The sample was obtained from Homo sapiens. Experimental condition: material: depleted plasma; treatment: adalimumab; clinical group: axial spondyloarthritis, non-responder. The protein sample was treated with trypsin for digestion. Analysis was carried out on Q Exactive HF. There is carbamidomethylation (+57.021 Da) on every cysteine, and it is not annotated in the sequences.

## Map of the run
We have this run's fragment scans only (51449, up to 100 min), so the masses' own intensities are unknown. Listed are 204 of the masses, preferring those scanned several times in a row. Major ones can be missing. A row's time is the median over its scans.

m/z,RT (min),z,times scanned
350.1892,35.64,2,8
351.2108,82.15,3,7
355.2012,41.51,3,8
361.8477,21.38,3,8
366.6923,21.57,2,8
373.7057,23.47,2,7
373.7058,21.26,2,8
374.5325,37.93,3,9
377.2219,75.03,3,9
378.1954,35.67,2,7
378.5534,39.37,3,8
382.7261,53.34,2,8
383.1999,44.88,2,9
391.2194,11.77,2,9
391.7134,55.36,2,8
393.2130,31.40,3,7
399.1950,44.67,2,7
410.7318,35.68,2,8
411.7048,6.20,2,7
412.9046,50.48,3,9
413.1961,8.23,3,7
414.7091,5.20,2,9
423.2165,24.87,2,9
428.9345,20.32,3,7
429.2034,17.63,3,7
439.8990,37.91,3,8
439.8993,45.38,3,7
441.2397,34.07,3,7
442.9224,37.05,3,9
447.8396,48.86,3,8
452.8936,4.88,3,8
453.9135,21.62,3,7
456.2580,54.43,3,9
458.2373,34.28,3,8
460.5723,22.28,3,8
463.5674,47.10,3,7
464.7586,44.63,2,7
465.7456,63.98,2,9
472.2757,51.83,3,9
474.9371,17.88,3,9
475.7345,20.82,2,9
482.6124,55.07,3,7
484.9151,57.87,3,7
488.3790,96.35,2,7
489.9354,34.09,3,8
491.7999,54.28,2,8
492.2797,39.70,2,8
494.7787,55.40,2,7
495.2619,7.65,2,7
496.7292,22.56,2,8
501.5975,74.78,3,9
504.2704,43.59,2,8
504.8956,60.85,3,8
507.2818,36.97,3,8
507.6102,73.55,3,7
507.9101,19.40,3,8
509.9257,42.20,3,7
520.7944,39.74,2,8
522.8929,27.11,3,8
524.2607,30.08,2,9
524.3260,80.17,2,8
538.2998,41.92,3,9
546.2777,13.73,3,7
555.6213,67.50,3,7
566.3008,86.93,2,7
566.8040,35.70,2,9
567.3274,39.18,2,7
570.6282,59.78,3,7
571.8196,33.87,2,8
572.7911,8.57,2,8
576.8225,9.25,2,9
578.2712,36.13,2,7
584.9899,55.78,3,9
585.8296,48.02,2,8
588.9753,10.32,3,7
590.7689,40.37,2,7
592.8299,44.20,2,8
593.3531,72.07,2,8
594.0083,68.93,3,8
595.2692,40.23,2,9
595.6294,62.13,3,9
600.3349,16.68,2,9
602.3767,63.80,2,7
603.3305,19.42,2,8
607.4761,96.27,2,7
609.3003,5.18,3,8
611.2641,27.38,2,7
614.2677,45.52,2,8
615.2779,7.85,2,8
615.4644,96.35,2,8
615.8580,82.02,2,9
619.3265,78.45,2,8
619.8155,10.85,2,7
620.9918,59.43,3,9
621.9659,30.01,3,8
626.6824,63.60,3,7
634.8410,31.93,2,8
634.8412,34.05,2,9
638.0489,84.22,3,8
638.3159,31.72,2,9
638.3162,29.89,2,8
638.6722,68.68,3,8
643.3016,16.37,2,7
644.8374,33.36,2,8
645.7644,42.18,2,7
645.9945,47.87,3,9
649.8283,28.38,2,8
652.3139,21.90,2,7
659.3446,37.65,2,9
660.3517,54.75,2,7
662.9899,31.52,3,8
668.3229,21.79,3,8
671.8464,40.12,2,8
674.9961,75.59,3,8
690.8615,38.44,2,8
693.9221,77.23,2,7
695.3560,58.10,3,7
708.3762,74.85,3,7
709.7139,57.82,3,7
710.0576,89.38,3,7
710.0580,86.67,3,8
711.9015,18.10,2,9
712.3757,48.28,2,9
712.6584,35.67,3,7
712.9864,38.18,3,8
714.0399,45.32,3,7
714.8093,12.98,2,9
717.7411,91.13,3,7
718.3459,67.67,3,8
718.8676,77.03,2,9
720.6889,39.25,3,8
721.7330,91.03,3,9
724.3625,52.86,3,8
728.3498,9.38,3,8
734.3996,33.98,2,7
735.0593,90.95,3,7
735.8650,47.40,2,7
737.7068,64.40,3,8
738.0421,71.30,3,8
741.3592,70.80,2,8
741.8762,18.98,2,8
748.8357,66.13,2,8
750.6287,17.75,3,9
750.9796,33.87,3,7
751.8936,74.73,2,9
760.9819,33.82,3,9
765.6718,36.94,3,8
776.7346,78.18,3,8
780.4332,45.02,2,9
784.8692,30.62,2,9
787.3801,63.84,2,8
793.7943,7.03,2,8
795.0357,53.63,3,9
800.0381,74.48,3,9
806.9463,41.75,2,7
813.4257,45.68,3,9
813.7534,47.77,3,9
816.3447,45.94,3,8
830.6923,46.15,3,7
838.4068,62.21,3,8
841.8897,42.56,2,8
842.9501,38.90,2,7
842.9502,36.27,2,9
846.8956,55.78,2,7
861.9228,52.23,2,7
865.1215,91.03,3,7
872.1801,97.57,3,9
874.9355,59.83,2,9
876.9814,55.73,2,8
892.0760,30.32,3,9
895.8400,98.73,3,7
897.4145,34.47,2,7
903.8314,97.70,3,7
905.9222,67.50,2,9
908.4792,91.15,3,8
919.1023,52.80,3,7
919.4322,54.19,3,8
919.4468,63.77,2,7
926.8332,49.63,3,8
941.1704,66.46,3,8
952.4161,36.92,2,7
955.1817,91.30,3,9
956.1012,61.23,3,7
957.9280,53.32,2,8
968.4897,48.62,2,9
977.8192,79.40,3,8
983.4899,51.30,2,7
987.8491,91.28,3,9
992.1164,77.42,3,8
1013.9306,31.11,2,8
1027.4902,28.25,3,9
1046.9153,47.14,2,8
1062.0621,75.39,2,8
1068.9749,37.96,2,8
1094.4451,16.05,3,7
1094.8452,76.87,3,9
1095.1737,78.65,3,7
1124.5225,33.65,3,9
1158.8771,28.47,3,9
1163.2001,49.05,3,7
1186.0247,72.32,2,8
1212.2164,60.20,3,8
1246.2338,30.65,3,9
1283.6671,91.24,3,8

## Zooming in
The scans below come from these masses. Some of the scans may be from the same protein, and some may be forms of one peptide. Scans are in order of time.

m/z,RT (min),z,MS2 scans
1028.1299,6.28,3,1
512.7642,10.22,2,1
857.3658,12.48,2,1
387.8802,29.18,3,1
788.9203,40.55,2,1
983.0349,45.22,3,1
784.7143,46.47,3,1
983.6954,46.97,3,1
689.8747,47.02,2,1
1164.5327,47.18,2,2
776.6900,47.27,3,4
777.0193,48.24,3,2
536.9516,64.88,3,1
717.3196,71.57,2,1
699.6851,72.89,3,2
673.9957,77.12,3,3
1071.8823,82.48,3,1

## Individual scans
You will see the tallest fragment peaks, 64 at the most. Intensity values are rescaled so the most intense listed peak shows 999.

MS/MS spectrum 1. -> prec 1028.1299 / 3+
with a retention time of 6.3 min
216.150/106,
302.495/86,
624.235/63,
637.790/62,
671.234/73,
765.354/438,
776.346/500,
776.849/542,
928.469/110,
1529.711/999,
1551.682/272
Fragment matches: none
What it could be: unknown

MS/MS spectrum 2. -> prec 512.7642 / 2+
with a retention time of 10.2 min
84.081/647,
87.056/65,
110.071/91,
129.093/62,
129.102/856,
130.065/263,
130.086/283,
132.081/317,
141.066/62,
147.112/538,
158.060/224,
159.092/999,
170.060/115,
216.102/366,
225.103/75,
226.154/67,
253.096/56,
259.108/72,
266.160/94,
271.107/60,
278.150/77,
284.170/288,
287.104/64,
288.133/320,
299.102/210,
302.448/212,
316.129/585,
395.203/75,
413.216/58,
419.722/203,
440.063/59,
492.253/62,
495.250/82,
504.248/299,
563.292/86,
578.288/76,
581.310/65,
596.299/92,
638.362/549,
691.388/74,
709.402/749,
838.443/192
Fragment matches:
147.112 y(1)
284.170 y(2)
413.216 y(3)
638.362 y(5)
709.402 y(6)
838.443 y(7)
419.722 y(7)²⁺
316.129 b(2)
129.102 y(1)-H2O
130.086 y(1)-NH3
266.160 y(2)-H2O
395.203 y(3)-H2O
691.388 y(6)-H2O
288.133 a(2)
504.248 precursor-NH3²⁺
226.154 internal PK
492.253 internal PKEH
84.081 imm. K-NH3
110.071 imm. H
159.092 imm. W
What it could be:
  WEAPKEHK (confidence 99%)

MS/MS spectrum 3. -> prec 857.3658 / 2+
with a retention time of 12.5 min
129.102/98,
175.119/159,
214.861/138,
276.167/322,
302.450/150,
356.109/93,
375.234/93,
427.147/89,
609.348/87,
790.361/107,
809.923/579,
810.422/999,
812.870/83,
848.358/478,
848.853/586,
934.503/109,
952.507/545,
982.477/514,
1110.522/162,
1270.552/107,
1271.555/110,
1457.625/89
Fragment matches:
175.119 y(1)
276.167 y(2)
375.234 y(3)
609.348 y(5)
810.422 y(8)
982.477 y(10)
1110.522 y(11)
1270.552 y(12)
356.109 b(3)-NH3
427.147 b(4)-NH3
848.358 precursor-H2O²⁺
848.853 precursor-NH3²⁺
1271.555 y(12) M+1
What it could be:
  QEDACQGDSGGPHVTR (confidence 99%)

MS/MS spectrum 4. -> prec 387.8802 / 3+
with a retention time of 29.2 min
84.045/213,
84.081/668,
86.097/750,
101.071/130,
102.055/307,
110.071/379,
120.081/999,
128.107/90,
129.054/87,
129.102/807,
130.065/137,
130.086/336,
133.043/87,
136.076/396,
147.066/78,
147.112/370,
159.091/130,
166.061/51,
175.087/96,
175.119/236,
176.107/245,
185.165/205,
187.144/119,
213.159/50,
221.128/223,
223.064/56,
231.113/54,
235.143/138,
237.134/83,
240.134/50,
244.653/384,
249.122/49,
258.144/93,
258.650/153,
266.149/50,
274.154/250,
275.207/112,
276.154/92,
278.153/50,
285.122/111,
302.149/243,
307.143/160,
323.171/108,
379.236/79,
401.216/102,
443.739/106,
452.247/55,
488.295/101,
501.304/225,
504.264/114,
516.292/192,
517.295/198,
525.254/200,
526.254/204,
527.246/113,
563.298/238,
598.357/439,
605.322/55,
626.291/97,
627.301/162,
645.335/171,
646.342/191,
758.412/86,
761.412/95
Fragment matches:
147.112 y(1)
276.154 y(2)
517.295 y(4)
645.335 b(5)
323.171 b(5)²⁺
758.412 b(6)
443.739 b(7)²⁺
129.102 y(1)-H2O
130.086 y(1)-NH3
258.144 y(2)-H2O
130.065 y(2)-NH3²⁺
84.045 imm. E-H2O
84.081 imm. K-NH3
86.097 imm. L/I
101.071 imm. Q
102.055 imm. E
133.043 imm. C(cam)
What it could be:
  KLKDCLQEK (confidence 95%)

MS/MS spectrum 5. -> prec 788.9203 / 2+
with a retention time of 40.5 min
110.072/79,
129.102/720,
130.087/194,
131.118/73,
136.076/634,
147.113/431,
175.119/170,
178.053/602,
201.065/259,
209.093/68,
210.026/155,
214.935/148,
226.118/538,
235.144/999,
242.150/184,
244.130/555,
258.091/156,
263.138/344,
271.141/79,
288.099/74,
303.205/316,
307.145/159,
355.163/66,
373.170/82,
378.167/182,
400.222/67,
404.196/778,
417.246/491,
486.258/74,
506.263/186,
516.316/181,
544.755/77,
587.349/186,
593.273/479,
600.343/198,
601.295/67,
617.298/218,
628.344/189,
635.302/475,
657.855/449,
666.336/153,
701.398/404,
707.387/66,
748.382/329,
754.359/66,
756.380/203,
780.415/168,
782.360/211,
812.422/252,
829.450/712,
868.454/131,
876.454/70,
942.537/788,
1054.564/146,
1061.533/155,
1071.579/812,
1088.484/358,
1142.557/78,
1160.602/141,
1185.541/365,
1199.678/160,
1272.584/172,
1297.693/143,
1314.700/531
Fragment matches:
147.113 y(1)
303.205 y(3)
417.246 y(4)
516.316 y(5)
587.349 y(6)
701.398 y(7)
829.450 y(8)
942.537 y(9)
1071.579 y(10)
1199.678 y(11)
600.343 y(11)²⁺
1314.700 y(12)
657.855 y(12)²⁺
707.387 y(13)²⁺
263.138 b(2)
378.167 b(3)
506.263 b(4)
635.302 b(5)
748.382 b(6)
876.454 b(7)
1061.533 b(9)
1160.602 b(10)
666.336 b(12)²⁺
129.102 y(1)-H2O
130.087 y(1)-NH3
400.222 y(4)-NH3
812.422 y(8)-NH3
1054.564 y(10)-NH3
1297.693 y(12)-NH3
617.298 b(5)-H2O
235.144 a(2)
780.415 precursor-NH3²⁺
242.150 internal IQ
244.130 internal N[Deamidated]K
271.141 internal VNG
355.163 internal N[Deamidated]KE-H2O
373.170 internal N[Deamidated]KE
486.258 internal N[Deamidated]KEI
136.076 imm. Y
What it could be:
  YVN[Deamidated]KEIQNAVNGVK (confidence 99%)

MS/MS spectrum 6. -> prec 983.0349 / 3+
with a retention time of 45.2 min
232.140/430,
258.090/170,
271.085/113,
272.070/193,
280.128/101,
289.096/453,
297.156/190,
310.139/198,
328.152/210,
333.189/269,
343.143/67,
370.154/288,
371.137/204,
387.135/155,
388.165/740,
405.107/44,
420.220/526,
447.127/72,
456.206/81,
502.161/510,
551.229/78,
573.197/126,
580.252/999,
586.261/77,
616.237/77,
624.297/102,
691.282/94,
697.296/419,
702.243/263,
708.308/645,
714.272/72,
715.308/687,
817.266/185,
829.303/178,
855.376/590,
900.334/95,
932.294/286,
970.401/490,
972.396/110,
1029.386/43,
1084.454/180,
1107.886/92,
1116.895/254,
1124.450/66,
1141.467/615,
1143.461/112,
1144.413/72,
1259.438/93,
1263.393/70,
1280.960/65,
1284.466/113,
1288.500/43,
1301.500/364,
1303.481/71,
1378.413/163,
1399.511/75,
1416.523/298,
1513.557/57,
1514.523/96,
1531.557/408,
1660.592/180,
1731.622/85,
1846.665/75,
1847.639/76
Fragment matches:
232.140 y(2)
333.189 y(3)
420.220 y(4)
580.252 y(5)
708.308 y(6)
855.376 y(7)
970.401 y(8)
1084.454 y(9)
1141.467 y(10)
1301.500 y(11)
1660.592 y(14)
1731.622 y(15)
1846.665 y(16)
1116.895 y(19)²⁺
289.096 b(2)
388.165 b(3)
586.261 b(5)
715.308 b(6)
972.396 b(8)
1416.523 b(12)
1531.557 b(13)
691.282 y(6)-NH3
1124.450 y(10)-NH3
1284.466 y(11)-NH3
1107.886 y(19)-H2O²⁺
271.085 b(2)-H2O
272.070 b(2)-NH3
370.154 b(3)-H2O
371.137 b(3)-NH3
697.296 b(6)-H2O
1399.511 b(12)-NH3
1513.557 b(13)-H2O
1514.523 b(13)-NH3
258.090 internal PC
310.139 internal PTE-H2O
328.152 internal PTE
387.135 internal EPC
405.107 internal CED
447.127 internal DCGN
502.161 internal PCED
573.197 internal PCEDA
702.243 internal PCEDAE
714.272 internal PTEPCE
What it could be:
  QCVPTEPCEDAEDDCGNDFQCSTGR (confidence 99%)

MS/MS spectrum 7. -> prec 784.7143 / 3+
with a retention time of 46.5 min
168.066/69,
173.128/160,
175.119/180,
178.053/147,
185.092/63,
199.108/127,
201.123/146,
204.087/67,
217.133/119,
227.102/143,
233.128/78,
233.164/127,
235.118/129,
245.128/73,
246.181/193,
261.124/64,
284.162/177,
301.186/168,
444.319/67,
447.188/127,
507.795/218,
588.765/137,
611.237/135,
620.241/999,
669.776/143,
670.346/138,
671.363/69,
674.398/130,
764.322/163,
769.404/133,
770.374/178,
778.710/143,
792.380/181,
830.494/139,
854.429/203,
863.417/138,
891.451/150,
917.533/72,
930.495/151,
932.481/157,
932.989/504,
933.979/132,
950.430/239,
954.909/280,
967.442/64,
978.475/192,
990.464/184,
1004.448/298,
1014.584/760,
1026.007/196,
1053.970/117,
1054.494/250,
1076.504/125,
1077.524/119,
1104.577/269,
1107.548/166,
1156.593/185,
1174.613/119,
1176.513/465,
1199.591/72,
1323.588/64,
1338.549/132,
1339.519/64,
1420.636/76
Fragment matches:
246.181 y(2)
173.128 y(3)²⁺
444.319 y(4)
674.398 y(6)
830.494 y(8)
917.533 y(9)
1014.584 y(10)
507.795 y(10)²⁺
1026.007 y(20)²⁺
1076.504 y(21)²⁺
201.123 b(2)
620.241 b(12)²⁺
1338.549 b(13)
669.776 b(13)²⁺
954.909 b(19)²⁺
1004.448 b(20)²⁺
1053.970 b(21)²⁺
967.442 y(19)-H2O²⁺
284.162 b(3)-H2O
611.237 b(12)-H2O²⁺
778.710 precursor-H2O³⁺
185.092 internal PS
What it could be:
  VTTVASHTSDSDVPSGVTEVVVK, carrying a potassium ion in place of a proton (+37.956 Da) at an undetermined site (confidence 40%)

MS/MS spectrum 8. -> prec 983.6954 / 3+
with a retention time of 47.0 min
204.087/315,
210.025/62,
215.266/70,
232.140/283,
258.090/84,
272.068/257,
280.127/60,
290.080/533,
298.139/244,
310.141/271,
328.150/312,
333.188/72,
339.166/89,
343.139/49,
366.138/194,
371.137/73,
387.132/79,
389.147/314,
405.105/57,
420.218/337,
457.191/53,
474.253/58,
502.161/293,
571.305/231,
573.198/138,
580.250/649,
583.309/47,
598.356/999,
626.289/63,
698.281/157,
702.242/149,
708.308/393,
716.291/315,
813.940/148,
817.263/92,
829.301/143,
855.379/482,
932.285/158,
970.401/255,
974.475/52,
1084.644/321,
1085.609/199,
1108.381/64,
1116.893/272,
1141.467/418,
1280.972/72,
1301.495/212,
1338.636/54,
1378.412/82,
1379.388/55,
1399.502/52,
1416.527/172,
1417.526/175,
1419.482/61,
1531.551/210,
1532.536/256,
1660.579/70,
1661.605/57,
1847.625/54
Fragment matches:
232.140 y(2)
333.188 y(3)
420.218 y(4)
580.250 y(5)
708.308 y(6)
855.379 y(7)
970.401 y(8)
1141.467 y(10)
1301.495 y(11)
1416.527 y(12)
1531.551 y(13)
1660.579 y(14)
1116.893 y(19)²⁺
290.080 b(2)
389.147 b(3)
716.291 b(6)
1417.526 b(12)
1532.536 b(13)
1108.381 y(19)-NH3²⁺
272.068 b(2)-H2O
371.137 b(3)-H2O
698.281 b(6)-H2O
1399.502 b(12)-H2O
258.090 internal PC
310.141 internal PTE-H2O
328.150 internal PTE
387.132 internal EPC
405.105 internal CED
502.161 internal PCED
573.198 internal PCEDA
702.242 internal PCEDAE
What it could be:
  Q[Deamidated]CVPTEPCEDAEDDCGNDFQCSTGR picked at isotope +1 (confidence 90%)

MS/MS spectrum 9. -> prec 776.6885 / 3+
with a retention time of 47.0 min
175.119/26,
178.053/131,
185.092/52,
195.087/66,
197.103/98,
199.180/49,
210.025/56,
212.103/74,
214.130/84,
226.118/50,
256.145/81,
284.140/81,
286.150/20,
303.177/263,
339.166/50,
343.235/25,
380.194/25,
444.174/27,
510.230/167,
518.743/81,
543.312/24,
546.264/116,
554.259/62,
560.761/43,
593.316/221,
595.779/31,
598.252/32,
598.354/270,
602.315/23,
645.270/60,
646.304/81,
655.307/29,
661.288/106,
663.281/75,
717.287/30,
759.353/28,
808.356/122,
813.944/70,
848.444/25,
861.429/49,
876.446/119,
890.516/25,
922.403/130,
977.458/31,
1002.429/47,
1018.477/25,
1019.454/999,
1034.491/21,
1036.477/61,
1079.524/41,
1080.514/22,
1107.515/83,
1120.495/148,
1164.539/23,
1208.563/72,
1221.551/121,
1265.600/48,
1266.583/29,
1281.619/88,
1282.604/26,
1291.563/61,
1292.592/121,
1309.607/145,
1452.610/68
Fragment matches:
175.119 y(1)
303.177 y(2)
546.264 y(4)
661.288 y(5)
808.356 y(6)
922.403 y(7)
1019.454 y(8)
510.230 y(8)²⁺
1120.495 y(9)
560.761 y(9)²⁺
1221.551 y(10)
1292.592 y(11)
1452.610 y(12)
214.130 b(2)
593.316 b(6)
876.446 b(8)
1036.477 b(9)
518.743 b(9)²⁺
1107.515 b(10)
554.259 b(10)²⁺
1208.563 b(11)
1309.607 b(12)
655.307 b(12)²⁺
286.150 y(2)-NH3
1002.429 y(8)-NH3
197.103 b(2)-NH3
1018.477 b(9)-H2O
595.779 b(11)-H2O²⁺
646.304 b(12)-H2O²⁺
1079.524 a(10)
1281.619 a(12)
1164.539 precursor²⁺
212.103 internal PN
226.118 internal PQ
256.145 internal PW-CO
284.140 internal PW
380.194 internal PGPQ
717.287 internal PNFDQD
What it could be:
  GRPGPQPWCATTPNFDQDQR (confidence 99%)

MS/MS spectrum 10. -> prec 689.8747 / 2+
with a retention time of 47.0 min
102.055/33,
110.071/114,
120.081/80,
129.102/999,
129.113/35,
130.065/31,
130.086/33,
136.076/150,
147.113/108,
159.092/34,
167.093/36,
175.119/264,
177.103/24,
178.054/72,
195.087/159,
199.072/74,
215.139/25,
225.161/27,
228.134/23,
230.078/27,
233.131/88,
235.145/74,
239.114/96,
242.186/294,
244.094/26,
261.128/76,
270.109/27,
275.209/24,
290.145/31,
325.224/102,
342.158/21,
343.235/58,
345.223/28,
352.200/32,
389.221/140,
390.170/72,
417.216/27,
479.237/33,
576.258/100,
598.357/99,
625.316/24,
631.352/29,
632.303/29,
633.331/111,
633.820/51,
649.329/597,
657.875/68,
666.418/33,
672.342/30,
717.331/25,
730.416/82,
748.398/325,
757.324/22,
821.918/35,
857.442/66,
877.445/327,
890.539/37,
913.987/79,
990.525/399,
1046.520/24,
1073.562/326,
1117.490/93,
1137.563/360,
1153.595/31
Fragment matches:
175.119 y(1)
290.145 y(2)
649.329 y(5)
748.398 y(6)
877.445 y(7)
1137.563 y(9)
633.331 y(10)²⁺
242.186 b(2)
389.221 b(3)
631.352 b(5)
730.416 b(6)
990.525 b(8)
632.303 y(5)-NH3
1073.562 y(9)-CH4SO
225.161 b(2)-NH3
325.224 b(3)-CH4SO
666.418 b(6)-CH4SO
657.875 precursor-CH4SO²⁺
233.131 internal M[Oxidation]L-CO
261.128 internal M[Oxidation]L
390.170 internal M[Oxidation]LE
102.055 imm. E
129.113 imm. R
136.076 imm. Y
What it could be:
  LKM[Oxidation]LEVPYVDR (confidence 99%)

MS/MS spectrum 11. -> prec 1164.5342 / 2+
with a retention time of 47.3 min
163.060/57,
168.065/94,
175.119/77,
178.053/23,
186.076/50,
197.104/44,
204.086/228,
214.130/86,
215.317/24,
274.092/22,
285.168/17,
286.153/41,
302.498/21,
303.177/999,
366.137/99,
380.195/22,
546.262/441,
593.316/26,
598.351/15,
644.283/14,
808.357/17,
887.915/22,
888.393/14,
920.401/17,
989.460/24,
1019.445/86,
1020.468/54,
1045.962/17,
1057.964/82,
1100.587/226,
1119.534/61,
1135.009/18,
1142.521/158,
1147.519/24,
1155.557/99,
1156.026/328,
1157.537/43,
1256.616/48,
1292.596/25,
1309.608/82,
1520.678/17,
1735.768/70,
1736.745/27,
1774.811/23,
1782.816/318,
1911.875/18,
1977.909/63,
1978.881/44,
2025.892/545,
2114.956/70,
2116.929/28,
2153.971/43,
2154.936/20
Same neutral mass as scan 9, at another charge and at about the same time. Shared peaks include scan 9's b(6), b(12), y(1), y(2), y(4), y(6), y(8) and y(11).
Fragment matches:
175.119 y(1)
303.177 y(2)
546.262 y(4)
808.357 y(6)
1019.445 y(8)
1292.596 y(11)
1735.768 y(14)
2114.956 y(18)
1057.964 y(18)²⁺
214.130 b(2)
593.316 b(6)
1309.608 b(12)
1520.678 b(14)
1782.816 b(16)
2025.892 b(18)
2153.971 b(19)
285.168 y(2)-H2O
286.153 y(2)-NH3
197.104 b(2)-NH3
1156.026 precursor-NH3²⁺
380.195 internal PGPQ
What it could be:
  GRPGPQPWCATTPNFDQDQR (confidence 90%)

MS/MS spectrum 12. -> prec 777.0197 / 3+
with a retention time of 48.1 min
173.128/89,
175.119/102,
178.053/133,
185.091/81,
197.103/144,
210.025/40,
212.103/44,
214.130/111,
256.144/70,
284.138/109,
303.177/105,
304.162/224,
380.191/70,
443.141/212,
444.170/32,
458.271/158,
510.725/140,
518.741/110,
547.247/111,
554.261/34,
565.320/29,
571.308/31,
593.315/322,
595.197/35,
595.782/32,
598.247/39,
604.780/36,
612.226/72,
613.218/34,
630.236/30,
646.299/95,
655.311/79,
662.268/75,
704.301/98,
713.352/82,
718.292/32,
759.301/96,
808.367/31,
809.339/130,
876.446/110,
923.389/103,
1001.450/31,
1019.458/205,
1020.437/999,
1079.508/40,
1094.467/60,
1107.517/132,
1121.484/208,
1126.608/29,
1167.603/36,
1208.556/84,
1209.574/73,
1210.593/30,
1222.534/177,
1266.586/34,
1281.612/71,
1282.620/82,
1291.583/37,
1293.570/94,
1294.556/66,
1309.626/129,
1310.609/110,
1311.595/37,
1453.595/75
Relative to scan 11, the neutral mass is about 0.98 Da heavier. The peaks in common include scan 11's b(2), b(6), b(12) and y(1). Moved by the same mass: scan 11's y(2) to 304.162, y(4) to 547.247, y(6) to 809.339, y(8) to 1020.437, y(11) to 1293.570.
Fragment matches:
175.119 y(1)
304.162 y(2)
547.247 y(4)
662.268 y(5)
809.339 y(6)
923.389 y(7)
1020.437 y(8)
510.725 y(8)²⁺
1121.484 y(9)
1222.534 y(10)
1293.570 y(11)
1453.595 y(12)
214.130 b(2)
593.315 b(6)
876.446 b(8)
518.741 b(9)²⁺
1107.517 b(10)
554.261 b(10)²⁺
1208.556 b(11)
604.780 b(11)²⁺
1309.626 b(12)
655.311 b(12)²⁺
718.292 y(12)-H2O²⁺
197.103 b(2)-NH3
1019.458 b(9)-NH3
595.782 b(11)-H2O²⁺
1291.583 b(12)-H2O
646.299 b(12)-H2O²⁺
565.320 a(6)
1281.612 a(12)
212.103 internal PN
256.144 internal PW-CO
284.138 internal PW
380.191 internal PGPQ
444.170 internal PWC
1282.620 a(12) M+1
What it could be:
  GRPGPQPWCATTPNFDQDQ[Deamidated]R (confidence 65%)
  GRPGPQPWCATTPNFDQ[Deamidated]DQR (confidence 30%)
Same sequence; the site is what is uncertain.

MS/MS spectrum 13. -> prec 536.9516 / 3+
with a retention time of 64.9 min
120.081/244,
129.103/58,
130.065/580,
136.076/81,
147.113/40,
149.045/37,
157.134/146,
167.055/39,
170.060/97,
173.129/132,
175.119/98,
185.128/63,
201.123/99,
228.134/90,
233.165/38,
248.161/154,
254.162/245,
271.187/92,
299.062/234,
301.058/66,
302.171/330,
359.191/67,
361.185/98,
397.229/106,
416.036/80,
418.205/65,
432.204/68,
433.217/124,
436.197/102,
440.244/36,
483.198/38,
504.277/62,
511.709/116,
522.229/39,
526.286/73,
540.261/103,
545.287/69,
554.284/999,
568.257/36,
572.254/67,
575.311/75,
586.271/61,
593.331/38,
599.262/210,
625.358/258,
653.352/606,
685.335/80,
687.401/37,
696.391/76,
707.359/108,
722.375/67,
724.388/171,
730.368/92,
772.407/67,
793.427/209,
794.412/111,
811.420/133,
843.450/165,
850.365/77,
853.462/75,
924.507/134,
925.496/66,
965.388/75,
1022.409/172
Fragment matches: none
What it could be: unknown

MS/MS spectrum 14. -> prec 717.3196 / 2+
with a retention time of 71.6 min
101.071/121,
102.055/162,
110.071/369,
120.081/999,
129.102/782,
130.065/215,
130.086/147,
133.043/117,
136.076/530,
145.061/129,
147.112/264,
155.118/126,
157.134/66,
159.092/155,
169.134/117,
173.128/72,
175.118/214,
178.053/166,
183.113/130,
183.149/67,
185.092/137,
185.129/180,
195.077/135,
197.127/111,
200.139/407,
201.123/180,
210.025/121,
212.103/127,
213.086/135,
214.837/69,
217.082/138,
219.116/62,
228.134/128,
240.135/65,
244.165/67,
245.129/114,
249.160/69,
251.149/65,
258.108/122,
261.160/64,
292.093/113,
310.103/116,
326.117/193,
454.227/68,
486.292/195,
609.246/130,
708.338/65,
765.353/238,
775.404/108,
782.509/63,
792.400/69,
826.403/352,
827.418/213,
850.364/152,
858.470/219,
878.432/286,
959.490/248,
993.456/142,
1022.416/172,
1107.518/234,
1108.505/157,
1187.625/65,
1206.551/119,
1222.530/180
Fragment matches:
326.117 y(2)
609.246 y(4)
765.353 y(5)
878.432 y(6)
993.456 y(7)
1107.518 y(8)
1222.530 y(9)
212.103 b(2)
1108.505 b(9)
195.077 b(2)-NH3
310.103 b(3)-NH3
120.081 imm. F
133.043 imm. C(cam)
159.092 imm. W
What it could be:
  NPDNDIRPWCF (confidence 99%)

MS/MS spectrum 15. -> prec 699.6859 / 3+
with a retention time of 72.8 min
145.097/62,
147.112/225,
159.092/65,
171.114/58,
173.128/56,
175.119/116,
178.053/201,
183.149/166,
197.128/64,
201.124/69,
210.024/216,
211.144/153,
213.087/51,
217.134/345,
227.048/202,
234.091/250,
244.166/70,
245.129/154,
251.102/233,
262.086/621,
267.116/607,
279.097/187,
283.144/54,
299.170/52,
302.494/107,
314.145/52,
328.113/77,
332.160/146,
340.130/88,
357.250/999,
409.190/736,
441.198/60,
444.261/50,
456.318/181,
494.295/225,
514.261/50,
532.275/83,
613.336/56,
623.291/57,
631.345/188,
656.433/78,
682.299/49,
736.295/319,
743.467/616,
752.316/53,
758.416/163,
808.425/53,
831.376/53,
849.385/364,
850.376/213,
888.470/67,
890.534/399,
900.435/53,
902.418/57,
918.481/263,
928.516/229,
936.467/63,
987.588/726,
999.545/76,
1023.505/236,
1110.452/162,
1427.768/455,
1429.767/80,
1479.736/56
Fragment matches: none
What it could be: unidentified

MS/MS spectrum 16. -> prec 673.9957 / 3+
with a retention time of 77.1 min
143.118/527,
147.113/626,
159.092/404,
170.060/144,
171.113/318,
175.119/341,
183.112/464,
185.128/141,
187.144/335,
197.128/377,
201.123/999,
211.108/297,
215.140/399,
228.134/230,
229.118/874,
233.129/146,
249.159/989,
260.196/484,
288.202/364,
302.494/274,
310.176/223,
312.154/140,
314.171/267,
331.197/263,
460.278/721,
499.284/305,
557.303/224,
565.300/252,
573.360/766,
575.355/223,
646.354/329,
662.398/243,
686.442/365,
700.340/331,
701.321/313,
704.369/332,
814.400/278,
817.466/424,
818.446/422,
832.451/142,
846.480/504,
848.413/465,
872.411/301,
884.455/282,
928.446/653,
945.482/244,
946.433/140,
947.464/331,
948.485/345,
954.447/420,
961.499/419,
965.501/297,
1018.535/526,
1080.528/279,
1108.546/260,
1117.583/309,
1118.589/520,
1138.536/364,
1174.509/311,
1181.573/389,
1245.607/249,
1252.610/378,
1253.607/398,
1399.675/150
Fragment matches:
147.113 y(1)
260.196 y(2)
460.278 y(4)
573.360 y(5)
686.442 y(6)
846.480 y(7)
961.499 y(8)
229.118 b(2)
701.321 b(6)
814.400 b(7)
928.446 b(8)
1174.509 b(10)
211.108 b(2)-H2O
201.123 a(2)
314.171 internal IAE
What it could be:
  LDNSRDLNMDCIIAEIK (confidence 90%)

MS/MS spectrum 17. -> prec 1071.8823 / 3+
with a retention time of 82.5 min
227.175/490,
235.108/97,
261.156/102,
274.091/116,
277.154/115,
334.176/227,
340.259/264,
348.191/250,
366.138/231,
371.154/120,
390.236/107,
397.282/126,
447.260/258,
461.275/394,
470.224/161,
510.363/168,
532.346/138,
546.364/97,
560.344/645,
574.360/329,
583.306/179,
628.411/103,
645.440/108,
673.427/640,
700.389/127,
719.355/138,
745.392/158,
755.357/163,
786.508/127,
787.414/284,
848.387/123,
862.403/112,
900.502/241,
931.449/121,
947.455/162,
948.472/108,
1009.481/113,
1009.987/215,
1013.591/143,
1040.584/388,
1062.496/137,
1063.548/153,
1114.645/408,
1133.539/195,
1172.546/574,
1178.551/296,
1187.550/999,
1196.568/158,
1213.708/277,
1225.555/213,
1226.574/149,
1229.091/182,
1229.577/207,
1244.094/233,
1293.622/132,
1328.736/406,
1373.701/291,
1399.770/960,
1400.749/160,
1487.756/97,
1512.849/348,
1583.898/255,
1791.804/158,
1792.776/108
Fragment matches:
461.275 y(4)
560.344 y(5)
227.175 b(2)
1399.770 y(13)-NH3
700.389 y(13)-NH3²⁺
What it could be:
  ILATATTSTSGMVEASQM[Oxidation]PTVIYVSPVNTVK picked at isotope +1 (confidence 20%)
  ILATATTSTSGM[Oxidation]VEASQMPTVIYVSPVNTVK picked at isotope +1 (confidence 10%)
  ILATATTSTSGMVEASQ[Deamidated]M[Oxidation]PTVIYVSPVNTVK (confidence 10%)

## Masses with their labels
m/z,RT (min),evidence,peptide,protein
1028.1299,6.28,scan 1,not assigned,-
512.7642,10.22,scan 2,WEAPKEHK,F12
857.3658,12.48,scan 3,QEDACQGDSGGPHVTR,F10
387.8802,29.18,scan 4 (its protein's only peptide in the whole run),KLKDCLQEK,LRRCC1 (rests on one peptide)
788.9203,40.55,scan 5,YVN[Deamidated]KEIQNAVNGVK,CLU
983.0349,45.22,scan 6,QCVPTEPCEDAEDDCGNDFQCSTGR,C9
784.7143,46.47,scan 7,"VTTVASHTSDSDVPSGVTEVVVK, carrying a potassium ion in place of a proton (+37.956 Da) at an undetermined site (only a guess)","CLU, if the peptide is right"
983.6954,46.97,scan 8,Q[Deamidated]CVPTEPCEDAEDDCGNDFQCSTGR picked at isotope +1,C9
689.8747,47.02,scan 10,LKM[Oxidation]LEVPYVDR,F10
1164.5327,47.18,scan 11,GRPGPQPWCATTPNFDQDQR,F12
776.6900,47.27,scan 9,GRPGPQPWCATTPNFDQDQR,F12
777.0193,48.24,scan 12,GRPGPQPWCATTPNFDQDQ[Deamidated]R (site uncertain),F12
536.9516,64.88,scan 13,not assigned,-
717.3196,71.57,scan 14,NPDNDIRPWCF,F12
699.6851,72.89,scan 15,not assigned,-
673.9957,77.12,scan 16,LDNSRDLNMDCIIAEIK,"KRT86 (or a close relative), a contaminant"
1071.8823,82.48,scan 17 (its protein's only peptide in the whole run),ILATATTSTSGMVEASQM[Oxidation]PTVIYVSPVNTVK picked at isotope +1 (only a guess),"LRIF1, if the peptide is right (rests on one peptide)"

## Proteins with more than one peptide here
- Scans 2, 9, 11, 12 and 14: 3 peptides of Coagulation factor XII (F12, P00748). These scans cover residues 23-30, 65-84 and 268-278 of its 615 residues.
- Scans 3 and 10: 2 peptides of Coagulation factor X (F10, P00742). These scans cover residues 377-387 and 411-426 of its 488 residues.